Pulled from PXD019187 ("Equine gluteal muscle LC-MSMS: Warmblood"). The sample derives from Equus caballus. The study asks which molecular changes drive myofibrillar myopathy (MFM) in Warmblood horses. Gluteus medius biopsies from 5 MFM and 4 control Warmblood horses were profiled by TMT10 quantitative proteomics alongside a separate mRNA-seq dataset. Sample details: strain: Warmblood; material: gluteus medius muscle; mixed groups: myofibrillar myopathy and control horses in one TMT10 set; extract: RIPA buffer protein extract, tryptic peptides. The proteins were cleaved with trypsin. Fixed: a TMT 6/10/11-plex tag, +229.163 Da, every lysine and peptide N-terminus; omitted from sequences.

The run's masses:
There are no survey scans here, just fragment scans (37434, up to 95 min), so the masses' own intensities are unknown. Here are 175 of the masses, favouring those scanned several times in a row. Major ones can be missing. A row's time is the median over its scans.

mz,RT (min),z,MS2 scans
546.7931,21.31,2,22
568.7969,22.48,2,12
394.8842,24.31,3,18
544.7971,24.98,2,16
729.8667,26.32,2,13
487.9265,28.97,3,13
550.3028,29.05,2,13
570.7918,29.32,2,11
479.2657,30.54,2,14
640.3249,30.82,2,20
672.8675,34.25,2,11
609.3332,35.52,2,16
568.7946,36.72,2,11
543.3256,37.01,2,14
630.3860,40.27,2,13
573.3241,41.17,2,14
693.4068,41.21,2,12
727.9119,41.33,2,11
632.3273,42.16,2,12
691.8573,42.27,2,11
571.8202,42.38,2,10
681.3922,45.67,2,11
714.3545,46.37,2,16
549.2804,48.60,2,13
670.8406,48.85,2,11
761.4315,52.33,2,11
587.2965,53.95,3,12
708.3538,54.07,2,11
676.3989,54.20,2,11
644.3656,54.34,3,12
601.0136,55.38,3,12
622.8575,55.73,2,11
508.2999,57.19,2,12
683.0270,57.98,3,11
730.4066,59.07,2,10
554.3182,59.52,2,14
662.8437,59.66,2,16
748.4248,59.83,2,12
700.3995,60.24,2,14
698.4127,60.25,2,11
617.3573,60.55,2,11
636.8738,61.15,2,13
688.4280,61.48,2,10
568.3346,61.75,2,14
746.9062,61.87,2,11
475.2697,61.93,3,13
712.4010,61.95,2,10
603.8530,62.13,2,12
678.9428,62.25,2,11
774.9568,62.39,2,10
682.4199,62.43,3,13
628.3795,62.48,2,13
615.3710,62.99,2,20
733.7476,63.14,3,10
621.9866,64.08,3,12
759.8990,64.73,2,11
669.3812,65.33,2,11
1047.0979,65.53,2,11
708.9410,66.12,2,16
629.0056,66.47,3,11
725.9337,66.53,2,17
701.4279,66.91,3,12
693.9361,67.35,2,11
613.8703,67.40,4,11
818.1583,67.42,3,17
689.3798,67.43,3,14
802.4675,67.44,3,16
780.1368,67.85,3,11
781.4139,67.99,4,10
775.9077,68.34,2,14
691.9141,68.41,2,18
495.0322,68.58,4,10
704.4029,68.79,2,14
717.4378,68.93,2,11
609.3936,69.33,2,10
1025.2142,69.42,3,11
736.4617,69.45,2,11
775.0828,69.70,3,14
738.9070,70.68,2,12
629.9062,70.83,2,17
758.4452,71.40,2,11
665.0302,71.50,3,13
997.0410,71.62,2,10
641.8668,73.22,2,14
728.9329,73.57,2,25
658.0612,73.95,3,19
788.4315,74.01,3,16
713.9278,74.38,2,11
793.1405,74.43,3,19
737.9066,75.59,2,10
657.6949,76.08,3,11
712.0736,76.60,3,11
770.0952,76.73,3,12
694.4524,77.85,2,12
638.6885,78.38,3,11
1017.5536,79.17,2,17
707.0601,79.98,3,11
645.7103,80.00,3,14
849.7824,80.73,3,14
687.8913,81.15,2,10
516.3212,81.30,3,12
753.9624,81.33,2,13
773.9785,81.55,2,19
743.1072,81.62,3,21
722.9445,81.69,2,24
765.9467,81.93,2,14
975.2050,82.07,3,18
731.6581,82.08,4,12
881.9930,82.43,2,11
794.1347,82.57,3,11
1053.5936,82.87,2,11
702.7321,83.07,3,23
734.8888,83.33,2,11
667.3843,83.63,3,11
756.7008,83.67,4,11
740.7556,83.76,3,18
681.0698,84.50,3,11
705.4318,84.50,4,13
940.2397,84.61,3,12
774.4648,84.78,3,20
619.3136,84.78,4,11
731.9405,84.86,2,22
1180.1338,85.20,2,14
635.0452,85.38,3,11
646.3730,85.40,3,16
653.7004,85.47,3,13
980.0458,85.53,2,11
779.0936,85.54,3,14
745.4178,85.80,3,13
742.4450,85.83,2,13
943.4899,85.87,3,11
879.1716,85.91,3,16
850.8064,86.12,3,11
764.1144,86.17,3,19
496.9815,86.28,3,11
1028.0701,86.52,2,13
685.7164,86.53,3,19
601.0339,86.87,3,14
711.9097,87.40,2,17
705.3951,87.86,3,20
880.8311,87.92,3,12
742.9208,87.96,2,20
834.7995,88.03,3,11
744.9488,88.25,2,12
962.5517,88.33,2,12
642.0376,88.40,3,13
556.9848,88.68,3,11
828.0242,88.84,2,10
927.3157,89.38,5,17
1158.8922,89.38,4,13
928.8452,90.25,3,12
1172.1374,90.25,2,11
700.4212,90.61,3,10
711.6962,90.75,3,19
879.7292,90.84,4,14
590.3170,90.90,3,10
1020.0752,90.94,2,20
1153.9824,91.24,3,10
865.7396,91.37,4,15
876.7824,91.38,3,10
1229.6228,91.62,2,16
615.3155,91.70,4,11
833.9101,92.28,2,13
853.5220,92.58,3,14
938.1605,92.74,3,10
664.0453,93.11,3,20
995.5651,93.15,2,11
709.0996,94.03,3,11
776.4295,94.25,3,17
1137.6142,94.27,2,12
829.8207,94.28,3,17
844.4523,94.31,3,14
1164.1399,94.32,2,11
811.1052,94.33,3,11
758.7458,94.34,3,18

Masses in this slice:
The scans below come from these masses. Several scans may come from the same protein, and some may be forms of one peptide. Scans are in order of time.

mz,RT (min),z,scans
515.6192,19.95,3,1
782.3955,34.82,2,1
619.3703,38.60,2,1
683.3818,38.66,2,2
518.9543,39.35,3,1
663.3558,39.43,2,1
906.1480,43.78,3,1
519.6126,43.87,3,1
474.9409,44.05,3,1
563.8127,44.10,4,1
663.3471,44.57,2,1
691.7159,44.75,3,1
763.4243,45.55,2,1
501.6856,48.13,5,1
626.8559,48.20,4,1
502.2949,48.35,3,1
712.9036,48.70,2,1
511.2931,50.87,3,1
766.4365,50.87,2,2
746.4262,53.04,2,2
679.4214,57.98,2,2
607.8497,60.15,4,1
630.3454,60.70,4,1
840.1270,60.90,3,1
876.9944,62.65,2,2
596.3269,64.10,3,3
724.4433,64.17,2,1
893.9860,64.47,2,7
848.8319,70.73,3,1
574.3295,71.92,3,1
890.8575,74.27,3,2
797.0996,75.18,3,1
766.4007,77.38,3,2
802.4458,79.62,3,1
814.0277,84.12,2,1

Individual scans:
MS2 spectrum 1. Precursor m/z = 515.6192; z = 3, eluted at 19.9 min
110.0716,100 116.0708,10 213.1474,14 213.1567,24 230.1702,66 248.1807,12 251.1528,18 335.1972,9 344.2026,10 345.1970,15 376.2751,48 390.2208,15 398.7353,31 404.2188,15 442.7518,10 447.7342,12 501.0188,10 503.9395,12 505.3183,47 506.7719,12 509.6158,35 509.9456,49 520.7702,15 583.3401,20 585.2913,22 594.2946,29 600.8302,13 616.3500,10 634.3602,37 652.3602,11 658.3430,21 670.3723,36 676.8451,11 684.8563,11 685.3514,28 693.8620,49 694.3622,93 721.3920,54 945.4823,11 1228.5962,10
Peaks accounted for: 376.2751 (y1+), 505.3183 (y2+), 634.3602 (y3+), 721.3920 (y4+), 945.4823 (y6+), 600.8302 (y8++), 345.1970 (b1+), 251.1528 (b2++), 344.2026 (b4++), 520.7702 (b7++), 585.2913 (b8++), 616.3500 (y3-H2O+), 583.3401 (b3-NH3+), 670.3723 (b4-NH3+), 335.1972 (b4-H2O++), 404.2188 (b5-NH3++), 447.7342 (b6-NH3++), 509.6158 (parent-H2O+++), 509.9456 (parent-NH3+++), 110.0716 (immonium H), 230.1702 (whole tag)
Candidate peptides:
#1 DRVSHSEEK (very strong)
From: Cardiomyopathy-associated protein 5 (CMYA5, A0A3Q2HGQ7)

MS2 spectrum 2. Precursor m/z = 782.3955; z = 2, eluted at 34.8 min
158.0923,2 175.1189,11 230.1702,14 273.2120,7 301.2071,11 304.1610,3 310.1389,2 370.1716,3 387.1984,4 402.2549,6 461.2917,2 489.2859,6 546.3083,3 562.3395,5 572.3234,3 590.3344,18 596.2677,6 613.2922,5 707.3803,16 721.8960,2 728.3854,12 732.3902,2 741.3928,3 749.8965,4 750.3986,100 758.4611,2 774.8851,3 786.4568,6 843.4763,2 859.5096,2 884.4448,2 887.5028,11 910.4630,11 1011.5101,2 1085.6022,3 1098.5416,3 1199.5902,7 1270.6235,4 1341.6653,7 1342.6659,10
Peaks accounted for: 175.1189 (y1+), 304.1610 (y2+), 301.2071 (b1+), 402.2549 (b2+), 489.2859 (b3+), 590.3344 (b4+), 786.4568 (b6+), 887.5028 (b7+), 158.0923 (y1-NH3+), 387.1984 (y3-CH4SO+), 613.2922 (y5-CH4SO+), 910.4630 (y8-CH4SO+), 1011.5101 (y9-CH4SO+), 1098.5416 (y10-CH4SO+), 1199.5902 (y11-CH4SO+), 572.3234 (b4-H2O+), 273.2120 (a1+), 461.2917 (a3+), 562.3395 (a4+), 758.4611 (a6+), 859.5096 (a7+), 750.3986 (parent-CH4SO++), 230.1702 (whole tag)
Candidate peptides:
#1 ATSTPVTPEM[Oxidation]ER (very strong)
From: Nebulin (NEB, F6U1P4)

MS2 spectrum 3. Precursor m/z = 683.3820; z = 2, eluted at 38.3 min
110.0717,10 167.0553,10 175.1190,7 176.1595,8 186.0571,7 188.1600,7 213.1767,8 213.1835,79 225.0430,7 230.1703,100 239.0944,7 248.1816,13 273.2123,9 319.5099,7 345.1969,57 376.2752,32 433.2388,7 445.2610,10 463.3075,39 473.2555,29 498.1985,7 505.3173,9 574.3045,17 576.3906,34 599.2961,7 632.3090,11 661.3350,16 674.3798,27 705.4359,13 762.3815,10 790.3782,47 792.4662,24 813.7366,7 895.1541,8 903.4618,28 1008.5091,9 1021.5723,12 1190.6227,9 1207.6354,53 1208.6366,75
Peaks accounted for: 376.2752 (y1+), 463.3075 (y2+), 576.3906 (y3+), 705.4359 (y4+), 792.4662 (y5+), 1021.5723 (y7+), 345.1969 (b1+), 473.2555 (b2+), 574.3045 (b3+), 661.3350 (b4+), 790.3782 (b5+), 903.4618 (b6+), 445.2610 (a2+), 762.3815 (a5+), 674.3798 (parent-H2O++), 230.1703 (whole tag)
Candidate peptides:
#1 DQTSEISK (very strong)
From: Cardiomyopathy-associated protein 5 (CMYA5, A0A3Q2HGQ7)

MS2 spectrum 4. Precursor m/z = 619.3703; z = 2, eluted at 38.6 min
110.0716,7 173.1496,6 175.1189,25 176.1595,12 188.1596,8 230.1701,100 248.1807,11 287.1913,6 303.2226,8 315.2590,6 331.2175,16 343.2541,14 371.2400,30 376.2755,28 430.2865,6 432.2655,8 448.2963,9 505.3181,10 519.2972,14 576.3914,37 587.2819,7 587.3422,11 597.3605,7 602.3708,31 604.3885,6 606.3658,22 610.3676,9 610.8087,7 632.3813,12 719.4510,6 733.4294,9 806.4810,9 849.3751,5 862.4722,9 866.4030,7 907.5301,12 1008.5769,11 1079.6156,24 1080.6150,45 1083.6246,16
Peaks accounted for: 376.2755 (y1+), 505.3181 (y2+), 606.3658 (y3+), 719.4510 (y4+), 806.4810 (y5+), 907.5301 (y6+), 331.2175 (b1+), 432.2655 (b2+), 519.2972 (b3+), 632.3813 (b4+), 733.4294 (b5+), 862.4722 (b6+), 303.2226 (a1+), 604.3885 (a4+), 610.3676 (parent-H2O++), 230.1701 (whole tag)
Candidate peptides:
#1 TTSITEK (very strong)
From: Cardiomyopathy-associated protein 5 (CMYA5, A0A3Q2HGQ7)

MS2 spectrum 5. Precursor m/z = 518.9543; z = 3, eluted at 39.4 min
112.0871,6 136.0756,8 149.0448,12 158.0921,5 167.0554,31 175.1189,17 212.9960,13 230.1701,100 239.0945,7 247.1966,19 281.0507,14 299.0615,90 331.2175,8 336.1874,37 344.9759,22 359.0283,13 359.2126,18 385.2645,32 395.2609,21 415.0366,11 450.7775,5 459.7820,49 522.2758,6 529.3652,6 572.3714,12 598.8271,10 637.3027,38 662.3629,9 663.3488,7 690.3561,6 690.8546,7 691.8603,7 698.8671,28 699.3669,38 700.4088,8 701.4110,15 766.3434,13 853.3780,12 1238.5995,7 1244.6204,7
Peaks accounted for: 175.1189 (y1+), 395.2609 (y5++), 459.7820 (y6++), 598.8271 (y8++), 359.2126 (b1+), 522.2758 (b2+), 637.3027 (b3+), 766.3434 (b4+), 853.3780 (b5+), 662.3629 (b7++), 158.0921 (y1-NH3+), 572.3714 (y3-NH3+), 450.7775 (y6-H2O++), 331.2175 (a1+), 112.0871 (immonium R-NH3), 136.0756 (immonium Y), 230.1701 (whole tag)
Candidate peptides:
#1 EYDESIKGR (very strong)
From: Nebulin (NEB, F6U1P4)

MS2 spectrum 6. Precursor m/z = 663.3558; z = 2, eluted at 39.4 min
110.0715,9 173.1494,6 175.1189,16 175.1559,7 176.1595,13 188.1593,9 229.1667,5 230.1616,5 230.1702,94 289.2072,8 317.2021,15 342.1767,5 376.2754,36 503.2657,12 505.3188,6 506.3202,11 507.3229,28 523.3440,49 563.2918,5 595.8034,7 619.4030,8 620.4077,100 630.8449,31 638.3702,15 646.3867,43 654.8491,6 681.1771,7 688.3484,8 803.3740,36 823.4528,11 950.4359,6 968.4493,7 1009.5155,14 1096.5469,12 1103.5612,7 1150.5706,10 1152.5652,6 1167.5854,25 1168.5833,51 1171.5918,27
Peaks accounted for: 376.2754 (y1+), 523.3440 (y2+), 638.3702 (y3+), 823.4528 (y5+), 1009.5155 (y7+), 317.2021 (b1+), 503.2657 (b3+), 688.3484 (b5+), 803.3740 (b6+), 950.4359 (b7+), 506.3202 (y2-NH3+), 289.2072 (a1+), 654.8491 (parent-NH3++), 230.1702 (whole tag)
Candidate peptides:
#1 SGEGQDFK (very strong)
From: Cardiomyopathy-associated protein 5 (CMYA5, A0A3Q2HGQ7)

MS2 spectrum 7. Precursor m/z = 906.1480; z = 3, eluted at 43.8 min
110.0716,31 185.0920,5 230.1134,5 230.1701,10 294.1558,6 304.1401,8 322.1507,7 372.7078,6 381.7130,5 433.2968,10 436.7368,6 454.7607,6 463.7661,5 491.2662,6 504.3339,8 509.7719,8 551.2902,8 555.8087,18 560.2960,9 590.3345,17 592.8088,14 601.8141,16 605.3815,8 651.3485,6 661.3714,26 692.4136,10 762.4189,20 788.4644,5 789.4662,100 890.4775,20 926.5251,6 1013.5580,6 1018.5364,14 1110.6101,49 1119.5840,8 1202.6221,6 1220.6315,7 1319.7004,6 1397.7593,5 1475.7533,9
Peaks accounted for: 433.2968 (y2+), 504.3339 (y3+), 605.3815 (y4+), 692.4136 (y5+), 789.4662 (y6+), 926.5251 (y7+), 463.7661 (y7++), 1013.5580 (y8+), 1110.6101 (y9+), 555.8087 (y9++), 1397.7593 (y12+), 491.2662 (b3+), 590.3345 (b4+), 661.3714 (b5+), 762.4189 (b6+), 890.4775 (b7+), 1018.5364 (b8+), 1119.5840 (b9+), 1220.6315 (b10+), 1319.7004 (b11+), 454.7607 (y7-H2O++), 1202.6221 (b10-H2O+), 1475.7533 (b13-H2O+), 185.0920 (int. PS), 230.1134 (int. TQ), 304.1401 (int. PSH-H2O), 322.1507 (int. PSH), 110.0716 (immonium H), 230.1701 (whole tag)
Candidate peptides:
#1 SSSVATQQTTVSSIPSHPSTAGK (very strong)
From: Nebulin (NEB, F6U1P4)

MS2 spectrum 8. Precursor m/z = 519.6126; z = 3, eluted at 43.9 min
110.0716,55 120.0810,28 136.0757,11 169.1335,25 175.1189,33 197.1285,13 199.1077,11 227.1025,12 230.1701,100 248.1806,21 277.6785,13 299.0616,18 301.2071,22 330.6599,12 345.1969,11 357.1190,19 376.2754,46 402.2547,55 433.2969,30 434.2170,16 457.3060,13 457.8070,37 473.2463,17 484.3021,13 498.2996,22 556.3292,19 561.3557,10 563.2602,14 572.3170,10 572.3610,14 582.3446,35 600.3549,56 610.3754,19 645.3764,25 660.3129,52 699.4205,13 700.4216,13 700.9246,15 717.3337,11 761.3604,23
Peaks accounted for: 175.1189 (y1+), 434.2170 (y3+), 563.2602 (y4+), 660.3129 (y5+), 330.6599 (y5++), 761.3604 (y6+), 301.2071 (b1+), 402.2547 (b2+), 600.3549 (b4+), 582.3446 (b4-H2O+), 572.3610 (a4+), 230.1701 (whole tag)
Candidate peptides:
#1 ATPTPVTPEMQR (very strong)
From: Nebulin (NEB, F6U1P4)

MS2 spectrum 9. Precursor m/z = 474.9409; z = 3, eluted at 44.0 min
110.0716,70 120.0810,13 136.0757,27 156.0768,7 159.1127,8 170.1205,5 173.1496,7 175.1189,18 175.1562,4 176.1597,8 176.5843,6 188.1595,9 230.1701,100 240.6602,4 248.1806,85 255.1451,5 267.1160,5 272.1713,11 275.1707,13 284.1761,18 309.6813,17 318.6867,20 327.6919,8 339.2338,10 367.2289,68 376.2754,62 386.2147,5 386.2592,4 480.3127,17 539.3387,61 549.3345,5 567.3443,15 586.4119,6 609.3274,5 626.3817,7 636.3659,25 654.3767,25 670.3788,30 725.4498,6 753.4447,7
Peaks accounted for: 376.2754 (y1+), 539.3387 (y2+), 670.3788 (y3+), 367.2289 (b1+), 480.3127 (b2+), 240.6602 (b2++), 567.3443 (b3+), 284.1761 (b3++), 654.3767 (b4+), 327.6919 (b4++), 753.4447 (b5+), 549.3345 (b3-H2O+), 275.1707 (b3-H2O++), 636.3659 (b4-H2O+), 318.6867 (b4-H2O++), 339.2338 (a1+), 626.3817 (a4+), 725.4498 (a5+), 110.0716 (immonium H), 136.0757 (immonium Y), 230.1701 (whole tag)
Candidate peptides:
#1 HISSVMYK (very strong)
From: Nebulin (NEB, F6U1P4)

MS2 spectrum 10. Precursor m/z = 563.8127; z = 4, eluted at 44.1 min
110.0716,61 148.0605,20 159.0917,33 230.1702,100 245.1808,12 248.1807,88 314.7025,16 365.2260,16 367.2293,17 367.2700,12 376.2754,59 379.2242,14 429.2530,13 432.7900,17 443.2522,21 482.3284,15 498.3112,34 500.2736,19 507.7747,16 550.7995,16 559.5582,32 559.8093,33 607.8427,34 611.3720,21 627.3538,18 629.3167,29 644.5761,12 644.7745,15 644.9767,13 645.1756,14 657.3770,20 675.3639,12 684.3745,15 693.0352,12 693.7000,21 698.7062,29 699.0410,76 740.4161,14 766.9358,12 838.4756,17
Peaks accounted for: 376.2754 (y1+), 367.2700 (y2++), 245.1808 (y2+++), 432.7900 (y3++), 498.3112 (y4++), 627.3538 (y6++), 684.3745 (y7++), 314.7025 (b3++), 379.2242 (b4++), 443.2522 (b5++), 500.2736 (b6++), 629.3167 (b8++), 675.3639 (y7-H2O++), 482.3284 (b2-NH3+), 611.3720 (b3-NH3+), 740.4161 (b4-NH3+), 559.5582 (parent-NH3++++), 230.1702 (whole tag), 559.8093 (parent-NH3++++ iso1)
Candidate peptides:
#1 RLEEQNEEMMKK (very strong)
From: Cardiomyopathy-associated protein 5 (CMYA5, A0A3Q2HGQ7)

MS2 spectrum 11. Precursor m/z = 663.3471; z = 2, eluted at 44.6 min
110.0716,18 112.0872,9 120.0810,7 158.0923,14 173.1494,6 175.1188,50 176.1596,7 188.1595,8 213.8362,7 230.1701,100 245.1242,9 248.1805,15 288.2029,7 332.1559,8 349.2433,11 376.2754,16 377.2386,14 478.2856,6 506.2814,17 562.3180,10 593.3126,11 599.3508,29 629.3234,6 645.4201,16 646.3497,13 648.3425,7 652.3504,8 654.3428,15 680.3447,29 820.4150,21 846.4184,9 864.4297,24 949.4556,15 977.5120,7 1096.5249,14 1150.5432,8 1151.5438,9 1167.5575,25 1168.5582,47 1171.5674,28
Peaks accounted for: 175.1188 (y1+), 646.3497 (y6+), 820.4150 (y8+), 949.4556 (y9+), 377.2386 (b1+), 506.2814 (b2+), 593.3126 (b3+), 680.3447 (b4+), 864.4297 (b6+), 977.5120 (b7+), 158.0923 (y1-NH3+), 245.1242 (y2-NH3+), 332.1559 (y3-NH3+), 629.3234 (y6-NH3+), 846.4184 (b6-H2O+), 349.2433 (a1+), 478.2856 (a2+), 652.3504 (a4+), 654.3428 (parent-H2O++), 112.0872 (immonium R-NH3), 120.0810 (immonium F), 230.1701 (whole tag)
Candidate peptides:
#1 FESSPSISSR (very strong)
From: Cardiomyopathy-associated protein 5 (CMYA5, A0A3Q2HGQ7)

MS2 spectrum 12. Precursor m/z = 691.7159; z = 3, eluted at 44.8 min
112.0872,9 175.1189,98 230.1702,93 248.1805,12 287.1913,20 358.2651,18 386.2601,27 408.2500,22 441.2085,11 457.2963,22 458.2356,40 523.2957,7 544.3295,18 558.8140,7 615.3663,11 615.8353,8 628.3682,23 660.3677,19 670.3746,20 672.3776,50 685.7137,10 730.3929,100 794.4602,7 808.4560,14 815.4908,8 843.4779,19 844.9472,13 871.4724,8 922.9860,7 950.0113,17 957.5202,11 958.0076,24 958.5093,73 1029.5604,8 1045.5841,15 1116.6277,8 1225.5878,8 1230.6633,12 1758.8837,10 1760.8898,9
Peaks accounted for: 175.1189 (y1+), 458.2356 (y4+), 815.4908 (y5+), 408.2500 (y5++), 1045.5841 (y7+), 523.2957 (y7++), 1116.6277 (y8+), 558.8140 (y8++), 1230.6633 (y9+), 615.8353 (y9++), 672.3776 (y10++), 287.1913 (b1+), 386.2601 (b2+), 457.2963 (b3+), 544.3295 (b4+), 615.3663 (b5+), 730.3929 (b6+), 843.4779 (b7+), 957.5202 (b8+), 808.4560 (b12++), 950.0113 (b15++), 441.2085 (y4-NH3+), 358.2651 (a2+), 685.7137 (parent-H2O+++), 112.0872 (immonium R-NH3), 230.1702 (whole tag)
Candidate peptides:
#1 GVASADLNATEKPADR (very strong)
From: Cardiomyopathy-associated protein 5 (CMYA5, A0A3Q2HGQ7)

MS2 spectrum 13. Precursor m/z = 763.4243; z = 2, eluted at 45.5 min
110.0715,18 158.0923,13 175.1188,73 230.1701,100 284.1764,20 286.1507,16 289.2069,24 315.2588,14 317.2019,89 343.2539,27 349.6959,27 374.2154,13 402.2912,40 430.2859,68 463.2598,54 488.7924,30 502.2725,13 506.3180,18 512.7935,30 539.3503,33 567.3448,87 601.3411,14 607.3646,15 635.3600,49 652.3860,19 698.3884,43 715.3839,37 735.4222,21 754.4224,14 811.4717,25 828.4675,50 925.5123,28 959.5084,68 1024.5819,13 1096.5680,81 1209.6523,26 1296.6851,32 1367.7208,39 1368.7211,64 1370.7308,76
Peaks accounted for: 175.1188 (y1+), 374.2154 (y3+), 502.2725 (y4+), 601.3411 (y5+), 715.3839 (y6+), 828.4675 (y7+), 959.5084 (y8+), 1096.5680 (y9+), 1209.6523 (y10+), 317.2019 (b1+), 430.2859 (b2+), 567.3448 (b3+), 698.3884 (b4+), 811.4717 (b5+), 925.5123 (b6+), 463.2598 (b6++), 1024.5819 (b7+), 512.7935 (b7++), 158.0923 (y1-NH3+), 286.1507 (y2-NH3+), 289.2069 (a1+), 402.2912 (a2+), 539.3503 (a3+), 754.4224 (parent-H2O++), 110.0715 (immonium H), 230.1701 (whole tag)
Candidate peptides:
#1 SLHMINVQAQR (very strong)
From: Nebulin (NEB, F6U1P4)

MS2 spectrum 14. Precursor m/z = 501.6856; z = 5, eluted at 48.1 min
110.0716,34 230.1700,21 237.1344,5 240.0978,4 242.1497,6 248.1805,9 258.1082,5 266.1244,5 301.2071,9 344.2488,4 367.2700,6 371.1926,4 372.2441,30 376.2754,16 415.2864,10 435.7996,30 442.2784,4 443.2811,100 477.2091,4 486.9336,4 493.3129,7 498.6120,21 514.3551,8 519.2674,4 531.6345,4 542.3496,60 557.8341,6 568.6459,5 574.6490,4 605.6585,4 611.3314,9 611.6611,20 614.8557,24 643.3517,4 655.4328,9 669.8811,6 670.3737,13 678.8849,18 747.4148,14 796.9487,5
Peaks accounted for: 376.2754 (y1+), 367.2700 (y2++), 435.7996 (y3++), 493.3129 (y4++), 557.8341 (y5++), 614.8557 (y6++), 678.8849 (y7++), 747.4148 (y8++), 498.6120 (y8+++), 796.9487 (y9++), 531.6345 (y9+++), 574.6490 (y10+++), 301.2071 (b1+), 372.2441 (b2+), 443.2811 (b3+), 542.3496 (b4+), 655.4328 (b5+), 669.8811 (y7-H2O++), 670.3737 (y7-NH3++), 344.2488 (a2+), 415.2864 (a3+), 514.3551 (a4+), 237.1344 (int. VH), 240.0978 (int. QE-H2O), 242.1497 (int. LQ), 258.1082 (int. QE), 266.1244 (int. HQ), 371.1926 (int. LQE), 110.0716 (immonium H), 230.1700 (whole tag)
Candidate peptides:
#1 AAAVLQEVHQNEDHKK (very strong)
From: Cardiomyopathy-associated protein 5 (CMYA5, A0A3Q2HGQ7)

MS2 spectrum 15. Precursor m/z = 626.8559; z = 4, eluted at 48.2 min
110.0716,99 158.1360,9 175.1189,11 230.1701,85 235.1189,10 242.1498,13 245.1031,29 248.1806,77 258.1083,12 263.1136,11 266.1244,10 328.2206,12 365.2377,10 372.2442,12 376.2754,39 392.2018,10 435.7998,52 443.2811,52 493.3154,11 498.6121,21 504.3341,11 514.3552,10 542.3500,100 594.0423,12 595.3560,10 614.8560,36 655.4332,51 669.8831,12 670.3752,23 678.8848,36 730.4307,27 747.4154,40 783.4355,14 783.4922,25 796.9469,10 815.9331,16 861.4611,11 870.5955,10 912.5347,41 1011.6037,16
Same neutral mass as scan 14, at another charge and at about the same time. Recurring here: scan 14's y1+, y3++, y4++, y6++, y7++, y8++, y8+++ and y9++.
Peaks accounted for: 376.2754 (y1+), 870.5955 (y3+), 435.7998 (y3++), 493.3154 (y4++), 614.8560 (y6++), 678.8848 (y7++), 747.4154 (y8++), 498.6121 (y8+++), 796.9469 (y9++), 372.2442 (b2+), 443.2811 (b3+), 542.3500 (b4+), 655.4332 (b5+), 783.4922 (b6+), 912.5347 (b7+), 1011.6037 (b8+), 669.8831 (y7-H2O++), 670.3752 (y7-NH3++), 514.3552 (a4+), 242.1498 (int. LQ), 258.1083 (int. QE), 266.1244 (int. HQ), 110.0716 (immonium H), 230.1701 (whole tag)
Candidate peptides:
#1 AAAVLQEVHQNEDHKK (very strong)
From: Cardiomyopathy-associated protein 5 (CMYA5, A0A3Q2HGQ7)

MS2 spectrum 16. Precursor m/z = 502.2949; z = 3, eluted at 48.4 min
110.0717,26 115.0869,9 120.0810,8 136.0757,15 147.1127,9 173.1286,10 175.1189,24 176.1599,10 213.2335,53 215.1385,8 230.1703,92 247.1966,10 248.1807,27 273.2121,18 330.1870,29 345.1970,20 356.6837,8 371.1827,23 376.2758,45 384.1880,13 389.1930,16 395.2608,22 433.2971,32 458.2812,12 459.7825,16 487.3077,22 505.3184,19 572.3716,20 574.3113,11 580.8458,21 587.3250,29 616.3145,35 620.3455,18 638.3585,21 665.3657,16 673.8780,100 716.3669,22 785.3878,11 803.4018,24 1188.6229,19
Peaks accounted for: 376.2758 (y1+), 433.2971 (y2+), 395.2608 (y5++), 459.7825 (y6++), 580.8458 (y8++), 345.1970 (b1+), 458.2812 (b2+), 587.3250 (b3+), 716.3669 (b4+), 803.4018 (b5+), 572.3716 (y3-NH3+), 785.3878 (b5-H2O+), 230.1703 (whole tag)
Candidate peptides:
#1 DLEESIRGK (very strong)
From: Nebulin (NEB, F6U1P4)

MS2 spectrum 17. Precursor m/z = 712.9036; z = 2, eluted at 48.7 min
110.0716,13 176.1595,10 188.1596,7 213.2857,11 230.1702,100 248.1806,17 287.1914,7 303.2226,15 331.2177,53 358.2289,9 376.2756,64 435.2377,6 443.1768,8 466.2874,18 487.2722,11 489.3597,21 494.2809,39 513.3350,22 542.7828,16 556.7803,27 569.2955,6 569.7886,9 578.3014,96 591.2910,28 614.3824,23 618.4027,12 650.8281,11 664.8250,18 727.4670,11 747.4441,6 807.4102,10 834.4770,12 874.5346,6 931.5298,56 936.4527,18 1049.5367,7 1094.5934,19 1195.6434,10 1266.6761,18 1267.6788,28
Peaks accounted for: 376.2756 (y1+), 489.3597 (y2+), 618.4027 (y3+), 747.4441 (y4+), 834.4770 (y5+), 931.5298 (y6+), 1094.5934 (y7+), 331.2177 (b1+), 494.2809 (b2+), 807.4102 (b5+), 936.4527 (b6+), 1049.5367 (b7+), 303.2226 (a1+), 466.2874 (a2+), 443.1768 (int. PSEE), 230.1702 (whole tag)
Candidate peptides:
#1 TYPSEEIK (very strong)
From: Cardiomyopathy-associated protein 5 (CMYA5, A0A3Q2HGQ7)

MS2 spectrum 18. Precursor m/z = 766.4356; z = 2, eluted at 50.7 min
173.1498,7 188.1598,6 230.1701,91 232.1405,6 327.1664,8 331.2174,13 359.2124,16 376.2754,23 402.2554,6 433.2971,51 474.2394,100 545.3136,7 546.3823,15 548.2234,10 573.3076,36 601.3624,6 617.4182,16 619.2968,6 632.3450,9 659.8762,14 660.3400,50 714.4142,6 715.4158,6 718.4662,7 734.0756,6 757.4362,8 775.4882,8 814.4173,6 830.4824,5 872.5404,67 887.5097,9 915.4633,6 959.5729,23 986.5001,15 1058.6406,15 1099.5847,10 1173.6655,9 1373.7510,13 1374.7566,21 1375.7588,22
Peaks accounted for: 376.2754 (y1+), 433.2971 (y2+), 546.3823 (y3+), 617.4182 (y4+), 718.4662 (y5+), 775.4882 (y6+), 872.5404 (y7+), 959.5729 (y8+), 1058.6406 (y9+), 1173.6655 (y10+), 359.2124 (b1+), 474.2394 (b2+), 573.3076 (b3+), 660.3400 (b4+), 814.4173 (b6+), 915.4633 (b7+), 986.5001 (b8+), 1099.5847 (b9+), 331.2174 (a1+), 545.3136 (a3+), 632.3450 (a4+), 757.4362 (parent-H2O++), 327.1664 (int. PGTA), 230.1701 (whole tag)
Candidate peptides:
#1 EDVSPGTAIGK (very strong)
From: Nebulin (NEB, F6U1P4)

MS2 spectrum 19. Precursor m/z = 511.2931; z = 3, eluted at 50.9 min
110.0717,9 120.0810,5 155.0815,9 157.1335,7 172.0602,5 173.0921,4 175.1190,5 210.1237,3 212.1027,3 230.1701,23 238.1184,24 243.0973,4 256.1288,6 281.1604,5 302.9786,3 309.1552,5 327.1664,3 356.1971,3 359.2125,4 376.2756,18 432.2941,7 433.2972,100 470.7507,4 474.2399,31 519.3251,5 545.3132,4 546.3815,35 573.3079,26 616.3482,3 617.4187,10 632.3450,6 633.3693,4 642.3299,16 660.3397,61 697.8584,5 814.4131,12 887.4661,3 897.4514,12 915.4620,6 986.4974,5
Same neutral mass as scan 18, in a different charge state and at about the same time. The peaks in common include that scan's b4+, b6+, b7+, b8+, y1+, y2+, y3+ and y4+.
Peaks accounted for: 376.2756 (y1+), 433.2972 (y2+), 546.3815 (y3+), 617.4187 (y4+), 359.2125 (b1+), 474.2399 (b2+), 573.3079 (b3+), 660.3397 (b4+), 814.4131 (b6+), 915.4620 (b7+), 986.4974 (b8+), 642.3299 (b4-H2O+), 897.4514 (b7-H2O+), 545.3132 (a3+), 632.3450 (a4+), 887.4661 (a7+), 155.0815 (int. PG), 173.0921 (int. TA), 238.1184 (int. PGT-H2O), 256.1288 (int. PGT), 327.1664 (int. PGTA), 230.1701 (whole tag)
Candidate peptides:
#1 EDVSPGTAIGK (very strong)
From: Nebulin (NEB, F6U1P4)

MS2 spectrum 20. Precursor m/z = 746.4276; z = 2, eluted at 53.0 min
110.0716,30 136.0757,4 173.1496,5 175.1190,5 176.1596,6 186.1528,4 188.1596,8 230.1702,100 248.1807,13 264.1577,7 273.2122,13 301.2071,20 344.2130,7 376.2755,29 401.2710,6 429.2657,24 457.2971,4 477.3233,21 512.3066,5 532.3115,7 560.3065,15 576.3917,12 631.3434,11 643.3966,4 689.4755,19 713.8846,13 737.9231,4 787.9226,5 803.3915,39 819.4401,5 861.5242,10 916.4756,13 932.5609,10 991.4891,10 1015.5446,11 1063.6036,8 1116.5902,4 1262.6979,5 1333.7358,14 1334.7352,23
Peaks accounted for: 376.2755 (y1+), 477.3233 (y2+), 576.3917 (y3+), 689.4755 (y4+), 861.5242 (y6+), 932.5609 (y7+), 1063.6036 (y8+), 301.2071 (b1+), 429.2657 (b2+), 560.3065 (b3+), 631.3434 (b4+), 803.3915 (b6+), 916.4756 (b7+), 1015.5446 (b8+), 1116.5902 (b9+), 273.2122 (a1+), 401.2710 (a2+), 737.9231 (parent-NH3++), 230.1702 (whole tag)
Candidate peptides:
#1 AQMAGDIVTK (very strong)
From: Cardiomyopathy-associated protein 5 (CMYA5, A0A3Q2HGQ7)

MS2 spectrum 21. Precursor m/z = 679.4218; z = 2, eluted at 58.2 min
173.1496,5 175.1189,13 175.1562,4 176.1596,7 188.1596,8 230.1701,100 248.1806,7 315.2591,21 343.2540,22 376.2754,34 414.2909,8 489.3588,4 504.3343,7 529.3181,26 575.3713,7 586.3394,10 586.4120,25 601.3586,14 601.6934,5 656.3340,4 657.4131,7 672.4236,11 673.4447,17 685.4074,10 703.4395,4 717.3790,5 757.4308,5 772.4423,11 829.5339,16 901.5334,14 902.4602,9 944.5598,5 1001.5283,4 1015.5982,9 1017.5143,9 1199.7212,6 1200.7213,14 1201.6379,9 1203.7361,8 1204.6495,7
Peaks accounted for: 376.2754 (y1+), 489.3588 (y2+), 586.4120 (y3+), 673.4447 (y4+), 829.5339 (y6+), 944.5598 (y7+), 1015.5982 (y8+), 343.2540 (b1+), 414.2909 (b2+), 529.3181 (b3+), 586.3394 (b4+), 685.4074 (b5+), 772.4423 (b6+), 315.2591 (a1+), 657.4131 (a5+), 230.1701 (whole tag)
Candidate peptides:
#1 IADGVSPLK (very strong)
From: Cardiomyopathy-associated protein 5 (CMYA5, A0A3Q2HGQ7)

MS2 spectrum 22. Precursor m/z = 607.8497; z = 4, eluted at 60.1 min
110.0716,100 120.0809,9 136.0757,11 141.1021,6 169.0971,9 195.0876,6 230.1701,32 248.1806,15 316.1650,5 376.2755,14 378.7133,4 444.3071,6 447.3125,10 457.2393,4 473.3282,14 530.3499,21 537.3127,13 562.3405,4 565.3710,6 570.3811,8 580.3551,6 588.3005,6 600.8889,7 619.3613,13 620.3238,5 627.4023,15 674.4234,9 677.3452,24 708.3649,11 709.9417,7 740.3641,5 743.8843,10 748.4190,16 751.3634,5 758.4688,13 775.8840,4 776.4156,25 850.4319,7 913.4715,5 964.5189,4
Peaks accounted for: 376.2755 (y1+), 530.3499 (y3+), 444.3071 (y4++), 565.3710 (y6++), 600.8889 (y7++), 674.4234 (y8++), 709.9417 (y9++), 758.4688 (y10++), 620.3238 (b3+), 677.3452 (b4+), 776.4156 (b5+), 913.4715 (b6+), 457.2393 (b6++), 748.4190 (a5+), 141.1021 (int. PA-CO), 169.0971 (int. PA), 316.1650 (int. PAF), 110.0716 (immonium H), 120.0809 (immonium F), 230.1701 (whole tag)
Candidate peptides:
#1 FNEGVHPAFALEKPGK (very strong)
From: Cardiomyopathy-associated protein 5 (CMYA5, A0A3Q2HGQ7)

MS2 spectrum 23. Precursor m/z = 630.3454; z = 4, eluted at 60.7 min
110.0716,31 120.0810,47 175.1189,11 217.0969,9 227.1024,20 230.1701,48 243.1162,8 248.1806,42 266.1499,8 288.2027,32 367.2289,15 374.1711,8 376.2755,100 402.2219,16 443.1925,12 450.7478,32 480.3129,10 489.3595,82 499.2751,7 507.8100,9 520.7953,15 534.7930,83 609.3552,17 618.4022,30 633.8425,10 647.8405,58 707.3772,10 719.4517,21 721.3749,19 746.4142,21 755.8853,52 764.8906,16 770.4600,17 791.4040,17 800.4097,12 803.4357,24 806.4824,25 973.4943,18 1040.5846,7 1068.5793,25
Peaks accounted for: 376.2755 (y1+), 489.3595 (y2+), 618.4022 (y3+), 719.4517 (y4+), 806.4824 (y5+), 367.2289 (b1+), 480.3129 (b2+), 609.3552 (b3+), 746.4142 (b4+), 803.4357 (b5+), 402.2219 (b5++), 450.7478 (b6++), 499.2751 (b7++), 1068.5793 (b8+), 534.7930 (b8++), 647.8405 (b10++), 721.3749 (b11++), 764.8906 (b12++), 800.4097 (b13++), 755.8853 (b12-H2O++), 791.4040 (b13-H2O++), 1040.5846 (a8+), 227.1024 (int. PE), 266.1499 (int. PPA), 374.1711 (int. PEF), 110.0716 (immonium H), 120.0810 (immonium F), 230.1701 (whole tag)
Candidate peptides:
#1 HIEHGPPAPEFSALSTEIK (very strong)
From: Cardiomyopathy-associated protein 5 (CMYA5, A0A3Q2HGQ7)

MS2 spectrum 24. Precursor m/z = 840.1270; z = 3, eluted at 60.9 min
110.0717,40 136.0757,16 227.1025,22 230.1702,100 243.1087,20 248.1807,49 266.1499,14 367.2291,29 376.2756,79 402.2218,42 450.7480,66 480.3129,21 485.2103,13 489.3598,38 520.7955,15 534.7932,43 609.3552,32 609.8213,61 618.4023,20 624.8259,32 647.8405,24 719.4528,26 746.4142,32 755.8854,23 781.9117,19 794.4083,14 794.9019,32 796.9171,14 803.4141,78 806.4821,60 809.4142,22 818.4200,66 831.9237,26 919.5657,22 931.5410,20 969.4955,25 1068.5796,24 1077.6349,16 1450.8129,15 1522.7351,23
The same neutral mass as scan 23, at another charge and at about the same time. Recurring here: that scan's b8+, b8++, b10++, y1+, y2+, y3+, y4+ and y5+.
Peaks accounted for: 376.2756 (y1+), 489.3598 (y2+), 618.4023 (y3+), 719.4528 (y4+), 806.4821 (y5+), 919.5657 (y6+), 1077.6349 (y8+), 367.2291 (b1+), 480.3129 (b2+), 609.3552 (b3+), 746.4142 (b4+), 402.2218 (b5++), 450.7480 (b6++), 1068.5796 (b8+), 534.7932 (b8++), 647.8405 (b10++), 755.8854 (b12-H2O++), 227.1025 (int. PE), 266.1499 (int. PPA), 110.0717 (immonium H), 230.1702 (whole tag)
Candidate peptides:
#1 HIEHGPPAPEFSALSTEIK (very strong)
From: Cardiomyopathy-associated protein 5 (CMYA5, A0A3Q2HGQ7)

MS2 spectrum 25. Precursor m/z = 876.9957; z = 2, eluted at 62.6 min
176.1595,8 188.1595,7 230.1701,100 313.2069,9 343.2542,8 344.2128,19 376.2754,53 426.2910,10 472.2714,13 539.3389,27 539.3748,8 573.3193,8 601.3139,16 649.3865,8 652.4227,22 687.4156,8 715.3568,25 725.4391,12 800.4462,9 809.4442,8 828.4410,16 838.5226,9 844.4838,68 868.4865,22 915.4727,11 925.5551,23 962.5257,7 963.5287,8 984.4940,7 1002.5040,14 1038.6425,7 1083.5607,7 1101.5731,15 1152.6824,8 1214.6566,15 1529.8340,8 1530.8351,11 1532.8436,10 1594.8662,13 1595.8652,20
Peaks accounted for: 376.2754 (y1+), 539.3389 (y2+), 652.4227 (y3+), 838.5226 (y5+), 925.5551 (y6+), 1038.6425 (y7+), 1152.6824 (y8+), 344.2128 (b1+), 472.2714 (b2+), 601.3139 (b3+), 715.3568 (b4+), 828.4410 (b5+), 915.4727 (b6+), 1002.5040 (b7+), 1101.5731 (b8+), 1214.6566 (b9+), 984.4940 (b7-H2O+), 1083.5607 (b8-H2O+), 573.3193 (a3+), 800.4462 (a5+), 868.4865 (parent-NH3++), 230.1701 (whole tag)
Candidate peptides:
#1 NQENISSVLYK (weak)
#2 NQENLSSVLYK (weak)
From: Nebulin (NEB, F6U1P4)

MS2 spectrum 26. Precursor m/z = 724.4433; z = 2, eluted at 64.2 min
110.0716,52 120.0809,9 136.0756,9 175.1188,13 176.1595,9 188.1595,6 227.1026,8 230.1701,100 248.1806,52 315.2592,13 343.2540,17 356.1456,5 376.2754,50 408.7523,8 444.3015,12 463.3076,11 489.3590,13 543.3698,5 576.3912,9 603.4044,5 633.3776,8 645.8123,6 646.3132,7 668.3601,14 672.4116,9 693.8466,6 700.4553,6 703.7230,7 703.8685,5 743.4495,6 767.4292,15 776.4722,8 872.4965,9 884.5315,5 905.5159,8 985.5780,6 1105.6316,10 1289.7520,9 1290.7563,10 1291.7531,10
Peaks accounted for: 376.2754 (y1+), 463.3076 (y2+), 576.3912 (y3+), 776.4722 (y5+), 905.5159 (y6+), 1105.6316 (y8+), 343.2540 (b1+), 444.3015 (b2+), 543.3698 (b3+), 672.4116 (b4+), 743.4495 (b5+), 872.4965 (b6+), 985.5780 (b7+), 315.2592 (a1+), 230.1701 (whole tag)
Candidate peptides:
#1 LTVEAELSK (very strong)
From: Cardiomyopathy-associated protein 5 (CMYA5, A0A3Q2HGQ7)

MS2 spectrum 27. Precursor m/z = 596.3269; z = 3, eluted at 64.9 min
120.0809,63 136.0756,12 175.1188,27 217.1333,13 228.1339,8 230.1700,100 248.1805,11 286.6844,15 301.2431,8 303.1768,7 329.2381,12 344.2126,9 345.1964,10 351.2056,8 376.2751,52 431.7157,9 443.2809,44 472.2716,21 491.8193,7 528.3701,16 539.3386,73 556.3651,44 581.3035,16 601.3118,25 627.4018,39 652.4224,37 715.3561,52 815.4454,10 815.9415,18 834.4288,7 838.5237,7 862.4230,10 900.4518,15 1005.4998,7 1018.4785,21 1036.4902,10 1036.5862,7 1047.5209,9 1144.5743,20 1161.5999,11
Peaks accounted for: 376.2751 (y1+), 539.3386 (y2+), 652.4224 (y3+), 838.5237 (y5+), 344.2126 (b1+), 472.2716 (b2+), 601.3118 (b3+), 715.3561 (b4+), 862.4230 (b5+), 1036.4902 (b7+), 1018.4785 (b7-H2O+), 834.4288 (a5+), 120.0809 (immonium F), 136.0756 (immonium Y), 230.1700 (whole tag)
Candidate peptides:
#1 NQENFSSVLYK (very strong)
From: Nebulin (NEB, F6U1P4)

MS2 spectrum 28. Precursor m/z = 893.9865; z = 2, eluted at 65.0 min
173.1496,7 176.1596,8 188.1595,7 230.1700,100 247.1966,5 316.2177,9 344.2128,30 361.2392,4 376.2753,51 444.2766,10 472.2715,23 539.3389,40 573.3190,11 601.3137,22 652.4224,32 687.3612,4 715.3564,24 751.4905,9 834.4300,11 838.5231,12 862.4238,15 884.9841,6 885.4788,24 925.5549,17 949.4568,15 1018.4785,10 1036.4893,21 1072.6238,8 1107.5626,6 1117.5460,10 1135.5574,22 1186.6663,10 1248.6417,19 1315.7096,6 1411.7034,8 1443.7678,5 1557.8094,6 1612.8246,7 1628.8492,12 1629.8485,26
The same neutral mass as scan 27, in a different charge state and at about the same time. The peaks in common include that scan's b3+, b4+, b5+, b7+, y1+, y2+, y3+ and y5+.
Peaks accounted for: 376.2753 (y1+), 539.3389 (y2+), 652.4224 (y3+), 751.4905 (y4+), 838.5231 (y5+), 925.5549 (y6+), 1072.6238 (y7+), 1186.6663 (y8+), 1315.7096 (y9+), 1443.7678 (y10+), 344.2128 (b1+), 472.2715 (b2+), 601.3137 (b3+), 715.3564 (b4+), 862.4238 (b5+), 949.4568 (b6+), 1036.4893 (b7+), 1135.5574 (b8+), 1248.6417 (b9+), 1411.7034 (b10+), 1018.4785 (b7-H2O+), 1117.5460 (b8-H2O+), 316.2177 (a1+), 444.2766 (a2+), 573.3190 (a3+), 687.3612 (a4+), 834.4300 (a5+), 1107.5626 (a8+), 884.9841 (parent-H2O++), 885.4788 (parent-NH3++), 230.1700 (whole tag)
Candidate peptides:
#1 NQENFSSVLYK (very strong)
From: Nebulin (NEB, F6U1P4)

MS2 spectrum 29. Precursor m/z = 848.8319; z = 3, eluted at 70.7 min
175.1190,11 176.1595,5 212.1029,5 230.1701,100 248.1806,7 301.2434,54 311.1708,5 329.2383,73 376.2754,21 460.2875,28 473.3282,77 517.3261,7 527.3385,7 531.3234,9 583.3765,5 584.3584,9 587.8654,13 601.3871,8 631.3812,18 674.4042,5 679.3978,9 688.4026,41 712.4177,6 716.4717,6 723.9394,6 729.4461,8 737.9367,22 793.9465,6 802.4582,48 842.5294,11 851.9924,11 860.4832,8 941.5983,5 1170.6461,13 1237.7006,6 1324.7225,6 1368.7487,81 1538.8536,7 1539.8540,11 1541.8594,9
Peaks accounted for: 376.2754 (y1+), 473.3282 (y2+), 601.3871 (y3+), 729.4461 (y4+), 842.5294 (y5+), 941.5983 (y6+), 716.4717 (b2+), 531.3234 (b5++), 587.8654 (b6++), 631.3812 (b7++), 688.4026 (b8++), 737.9367 (b9++), 802.4582 (b10++), 851.9924 (b11++), 583.3765 (y3-H2O+), 584.3584 (y3-NH3+), 712.4177 (y4-NH3+), 679.3978 (b8-H2O++), 793.9465 (b10-NH3++), 230.1701 (whole tag)
Candidate peptides:
#1 EKPTFLSNVEVLQQPK (very strong)
From: Cardiomyopathy-associated protein 5 (CMYA5, A0A3Q2HGQ7)

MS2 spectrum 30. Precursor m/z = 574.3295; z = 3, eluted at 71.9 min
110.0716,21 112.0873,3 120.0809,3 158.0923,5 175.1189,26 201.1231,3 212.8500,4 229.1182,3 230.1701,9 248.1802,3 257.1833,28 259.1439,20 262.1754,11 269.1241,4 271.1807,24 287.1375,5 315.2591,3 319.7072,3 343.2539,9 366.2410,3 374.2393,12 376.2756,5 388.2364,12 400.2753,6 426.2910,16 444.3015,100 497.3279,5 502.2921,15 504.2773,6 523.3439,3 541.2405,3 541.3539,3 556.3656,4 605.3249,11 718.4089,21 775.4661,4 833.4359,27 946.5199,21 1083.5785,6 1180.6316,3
Peaks accounted for: 175.1189 (y1+), 504.2773 (y4+), 605.3249 (y5+), 718.4089 (y6+), 833.4359 (y7+), 946.5199 (y8+), 1083.5785 (y9+), 1180.6316 (y10+), 343.2539 (b1+), 444.3015 (b2+), 541.3539 (b3+), 775.4661 (b5+), 388.2364 (b5++), 502.2921 (b7++), 158.0923 (y1-NH3+), 287.1375 (y2-NH3+), 426.2910 (b2-H2O+), 523.3439 (b3-H2O+), 315.2591 (a1+), 201.1231 (int. SL), 229.1182 (int. LD), 110.0716 (immonium H), 112.0873 (immonium R-NH3), 230.1701 (whole tag)
Candidate peptides:
#1 LTPPHLDLTSLER (very strong)
From: Cardiomyopathy-associated protein 5 (CMYA5, A0A3Q2HGQ7)

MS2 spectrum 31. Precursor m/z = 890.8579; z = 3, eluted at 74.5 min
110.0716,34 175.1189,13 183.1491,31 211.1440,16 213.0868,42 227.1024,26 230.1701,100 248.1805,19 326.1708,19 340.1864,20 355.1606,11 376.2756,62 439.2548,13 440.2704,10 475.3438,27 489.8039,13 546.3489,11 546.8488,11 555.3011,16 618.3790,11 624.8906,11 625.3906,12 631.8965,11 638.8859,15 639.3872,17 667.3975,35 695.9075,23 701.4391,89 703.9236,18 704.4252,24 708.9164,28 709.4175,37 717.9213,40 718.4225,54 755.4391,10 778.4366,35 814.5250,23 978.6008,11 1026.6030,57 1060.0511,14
Peaks accounted for: 376.2756 (y1+), 475.3438 (y2+), 701.4391 (y4+), 814.5250 (y5+), 1026.6030 (y7+), 440.2704 (b3++), 978.6008 (b4+), 489.8039 (b4++), 546.3489 (b5++), 638.8859 (b7++), 667.3975 (b8++), 717.9213 (b9++), 708.9164 (b9-H2O++), 183.1491 (int. PI-CO), 211.1440 (int. PI), 213.0868 (int. PD), 227.1024 (int. PE), 326.1708 (int. IPD), 340.1864 (int. LPE), 439.2548 (int. IPDL), 230.1701 (whole tag), 546.8488 (b5++ iso1), 639.3872 (b7++ iso1), 709.4175 (b9-H2O++ iso1), 718.4225 (b9++ iso1)
Candidate peptides:
#1 YKEVIGQGTPIPDLPEVK (very strong)
From: Nebulin (NEB, F6U1P4)

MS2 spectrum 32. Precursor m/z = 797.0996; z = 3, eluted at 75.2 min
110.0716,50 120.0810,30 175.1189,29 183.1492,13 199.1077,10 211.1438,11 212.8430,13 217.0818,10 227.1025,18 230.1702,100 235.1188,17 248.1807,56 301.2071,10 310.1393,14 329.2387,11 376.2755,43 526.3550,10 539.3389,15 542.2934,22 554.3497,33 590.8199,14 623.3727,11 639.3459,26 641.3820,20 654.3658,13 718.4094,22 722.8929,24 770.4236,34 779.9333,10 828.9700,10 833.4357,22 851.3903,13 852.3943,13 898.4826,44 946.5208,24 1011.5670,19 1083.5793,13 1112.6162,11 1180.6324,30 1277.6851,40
Compared with scan 30, this peptide measures about 668.31 Da heavier. Shared peaks include scan 30's y1+, y6+, y7+, y8+, y9+ and y10+. Shifted by that mass: scan 30's b1+ to 1011.5670 (b8+ here), b2+ to 1112.6162 (b9+ here).
Peaks accounted for: 175.1189 (y1+), 718.4094 (y6+), 833.4357 (y7+), 946.5208 (y8+), 1083.5793 (y9+), 542.2934 (y9++), 1180.6324 (y10+), 590.8199 (y10++), 1277.6851 (y11+), 639.3459 (y11++), 301.2071 (b1+), 554.3497 (b4+), 641.3820 (b5+), 770.4236 (b6+), 898.4826 (b7+), 1011.5670 (b8+), 1112.6162 (b9+), 623.3727 (b5-H2O+), 526.3550 (a4+), 199.1077 (int. TP), 217.0818 (int. SE), 235.1188 (int. PH), 110.0716 (immonium H), 230.1702 (whole tag)
Candidate peptides:
#1 AGPVSEQLTPPHLDLTSLER (very strong)
From: Cardiomyopathy-associated protein 5 (CMYA5, A0A3Q2HGQ7)

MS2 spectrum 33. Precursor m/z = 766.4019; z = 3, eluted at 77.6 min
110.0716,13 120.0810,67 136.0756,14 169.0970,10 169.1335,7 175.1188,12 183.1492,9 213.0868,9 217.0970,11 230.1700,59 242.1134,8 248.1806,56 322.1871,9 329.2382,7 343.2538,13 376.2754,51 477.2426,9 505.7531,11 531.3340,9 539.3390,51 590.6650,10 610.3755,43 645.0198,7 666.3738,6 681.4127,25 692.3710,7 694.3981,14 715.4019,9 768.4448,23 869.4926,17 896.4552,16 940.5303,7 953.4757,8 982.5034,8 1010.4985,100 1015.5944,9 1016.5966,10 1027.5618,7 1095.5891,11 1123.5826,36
Peaks accounted for: 376.2754 (y1+), 539.3390 (y2+), 610.3755 (y3+), 681.4127 (y4+), 768.4448 (y5+), 869.4926 (y6+), 940.5303 (y7+), 1027.5618 (y8+), 343.2538 (b1+), 531.3340 (b3+), 694.3981 (b4+), 896.4552 (b6+), 953.4757 (b7+), 1010.4985 (b8+), 1123.5826 (b9+), 692.3710 (y12-H2O++), 982.5034 (a8+), 1095.5891 (a9+), 120.0810 (immonium F), 136.0756 (immonium Y), 230.1700 (whole tag)
Candidate peptides:
#1 LSTYSDGGIFSATSAAYK (very strong)
From: Nebulin (NEB, F6U1P4)

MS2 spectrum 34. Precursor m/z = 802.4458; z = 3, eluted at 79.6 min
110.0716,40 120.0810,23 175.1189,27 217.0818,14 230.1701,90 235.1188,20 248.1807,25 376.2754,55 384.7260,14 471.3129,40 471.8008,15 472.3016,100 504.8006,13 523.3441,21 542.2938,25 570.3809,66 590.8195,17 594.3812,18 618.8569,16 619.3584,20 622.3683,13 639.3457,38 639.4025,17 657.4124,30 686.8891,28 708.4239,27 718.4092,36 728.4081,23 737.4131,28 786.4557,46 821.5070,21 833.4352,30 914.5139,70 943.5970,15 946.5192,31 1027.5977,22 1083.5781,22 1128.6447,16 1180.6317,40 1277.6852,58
Compared with scan 30, the neutral mass is about 684.35 Da heavier. Shared peaks include scan 30's y1+, y6+, y7+, y8+, y9+ and y10+. Shifted by that mass: scan 30's b1+ to 1027.5977 (b8+ here), b2+ to 1128.6447 (b9+ here).
Peaks accounted for: 175.1189 (y1+), 718.4092 (y6+), 833.4352 (y7+), 946.5192 (y8+), 1083.5781 (y9+), 542.2938 (y9++), 1180.6317 (y10+), 590.8195 (y10++), 1277.6852 (y11+), 639.3457 (y11++), 471.3129 (b3+), 570.3809 (b4+), 657.4124 (b5+), 786.4557 (b6+), 914.5139 (b7+), 1027.5977 (b8+), 1128.6447 (b9+), 737.4131 (y13-H2O++), 639.4025 (b5-H2O+), 217.0818 (int. SE), 235.1188 (int. PH), 110.0716 (immonium H), 230.1701 (whole tag)
Candidate peptides:
#1 AGLVSEQLTPPHLDLTSLER (very strong)
From: Cardiomyopathy-associated protein 5 (CMYA5, A0A3Q2HGQ7)

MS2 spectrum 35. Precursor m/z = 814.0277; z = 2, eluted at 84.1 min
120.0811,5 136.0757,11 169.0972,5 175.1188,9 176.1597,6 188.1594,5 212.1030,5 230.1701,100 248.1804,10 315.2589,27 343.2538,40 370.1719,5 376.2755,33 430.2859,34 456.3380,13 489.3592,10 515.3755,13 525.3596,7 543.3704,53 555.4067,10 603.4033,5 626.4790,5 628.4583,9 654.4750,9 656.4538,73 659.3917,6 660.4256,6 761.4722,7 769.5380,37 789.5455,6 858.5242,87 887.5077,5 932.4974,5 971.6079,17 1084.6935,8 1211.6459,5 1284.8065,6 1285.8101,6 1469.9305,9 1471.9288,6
Peaks accounted for: 376.2755 (y1+), 489.3592 (y2+), 603.4033 (y3+), 660.4256 (y4+), 761.4722 (y5+), 858.5242 (y6+), 971.6079 (y7+), 1084.6935 (y8+), 1284.8065 (y10+), 343.2538 (b1+), 430.2859 (b2+), 543.3704 (b3+), 656.4538 (b4+), 769.5380 (b5+), 525.3596 (b3-H2O+), 315.2589 (a1+), 515.3755 (a3+), 628.4583 (a4+), 370.1719 (int. PTGN), 230.1701 (whole tag), 1285.8101 (y10+ iso1)
Candidate peptides:
#1 ISLLLPTGNLK (very strong)
From: Cardiomyopathy-associated protein 5 (CMYA5, A0A3Q2HGQ7)

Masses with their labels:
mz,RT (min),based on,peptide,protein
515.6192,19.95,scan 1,DRVSHSEEK,CMYA5
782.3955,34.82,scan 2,ATSTPVTPEM[Oxidation]ER,NEB
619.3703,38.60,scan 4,TTSITEK,CMYA5
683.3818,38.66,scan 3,DQTSEISK,CMYA5
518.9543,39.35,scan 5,EYDESIKGR,NEB
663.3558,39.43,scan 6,SGEGQDFK,CMYA5
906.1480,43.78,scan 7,SSSVATQQTTVSSIPSHPSTAGK,NEB
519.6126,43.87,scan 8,ATPTPVTPEMQR,NEB
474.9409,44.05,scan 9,HISSVMYK,NEB
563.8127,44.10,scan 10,RLEEQNEEMMKK,CMYA5
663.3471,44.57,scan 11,FESSPSISSR,CMYA5
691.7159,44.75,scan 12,GVASADLNATEKPADR,CMYA5
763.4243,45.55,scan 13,SLHMINVQAQR,NEB
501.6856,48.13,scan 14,AAAVLQEVHQNEDHKK,CMYA5
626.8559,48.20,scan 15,AAAVLQEVHQNEDHKK,CMYA5
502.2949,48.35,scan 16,DLEESIRGK,NEB
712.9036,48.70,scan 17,TYPSEEIK,CMYA5
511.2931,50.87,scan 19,EDVSPGTAIGK,NEB
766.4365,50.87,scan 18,EDVSPGTAIGK,NEB
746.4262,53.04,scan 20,AQMAGDIVTK,CMYA5
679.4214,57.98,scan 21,IADGVSPLK,CMYA5
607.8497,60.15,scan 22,FNEGVHPAFALEKPGK,CMYA5
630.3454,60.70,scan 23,HIEHGPPAPEFSALSTEIK,CMYA5
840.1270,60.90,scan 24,HIEHGPPAPEFSALSTEIK,CMYA5
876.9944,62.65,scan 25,NQENISSVLYK (I or L uncertain),NEB
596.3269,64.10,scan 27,NQENFSSVLYK,NEB
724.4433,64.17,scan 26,LTVEAELSK,CMYA5
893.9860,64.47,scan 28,NQENFSSVLYK,NEB
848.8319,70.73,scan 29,EKPTFLSNVEVLQQPK,CMYA5
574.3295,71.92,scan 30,LTPPHLDLTSLER,CMYA5
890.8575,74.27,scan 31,YKEVIGQGTPIPDLPEVK,NEB
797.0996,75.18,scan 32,AGPVSEQLTPPHLDLTSLER,CMYA5
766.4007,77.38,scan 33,LSTYSDGGIFSATSAAYK,NEB
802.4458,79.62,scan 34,AGLVSEQLTPPHLDLTSLER,CMYA5
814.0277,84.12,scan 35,ISLLLPTGNLK,CMYA5

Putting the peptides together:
- Scans 1, 3, 4, 6, 10, 11, 12, 14, 15, 17, 20, 21, 22, 23, 24, 26, 29, 30, 32, 34 and 35: 19 peptides of Cardiomyopathy-associated protein 5 (CMYA5, A0A3Q2HGQ7). These scans cover residues 475-494, 535-554, 1126-1134, 1641-1659, 1762-1771, 2088-2108, 2299-2306, 2544-2559, 2579-2602, 2835-2850, 2913-2919, 2987-2995, 3090-3097, 3313-3321, 3829-3840 and 4280-4295 of its 4311 residues.
- Scans 2, 5, 7, 8, 9, 13, 16, 18, 19, 25, 27, 28, 31 and 33: 12 peptides of Nebulin (NEB, F6U1P4). These scans cover residues 7152-7160, 7189-7197, 7368-7378, 7397-7414, 7422-7429, 7450-7460, 7667-7677, 7714-7725, 7776-7787, 7920-7930, 7961-7978 and 7989-8011 of its 8067 residues.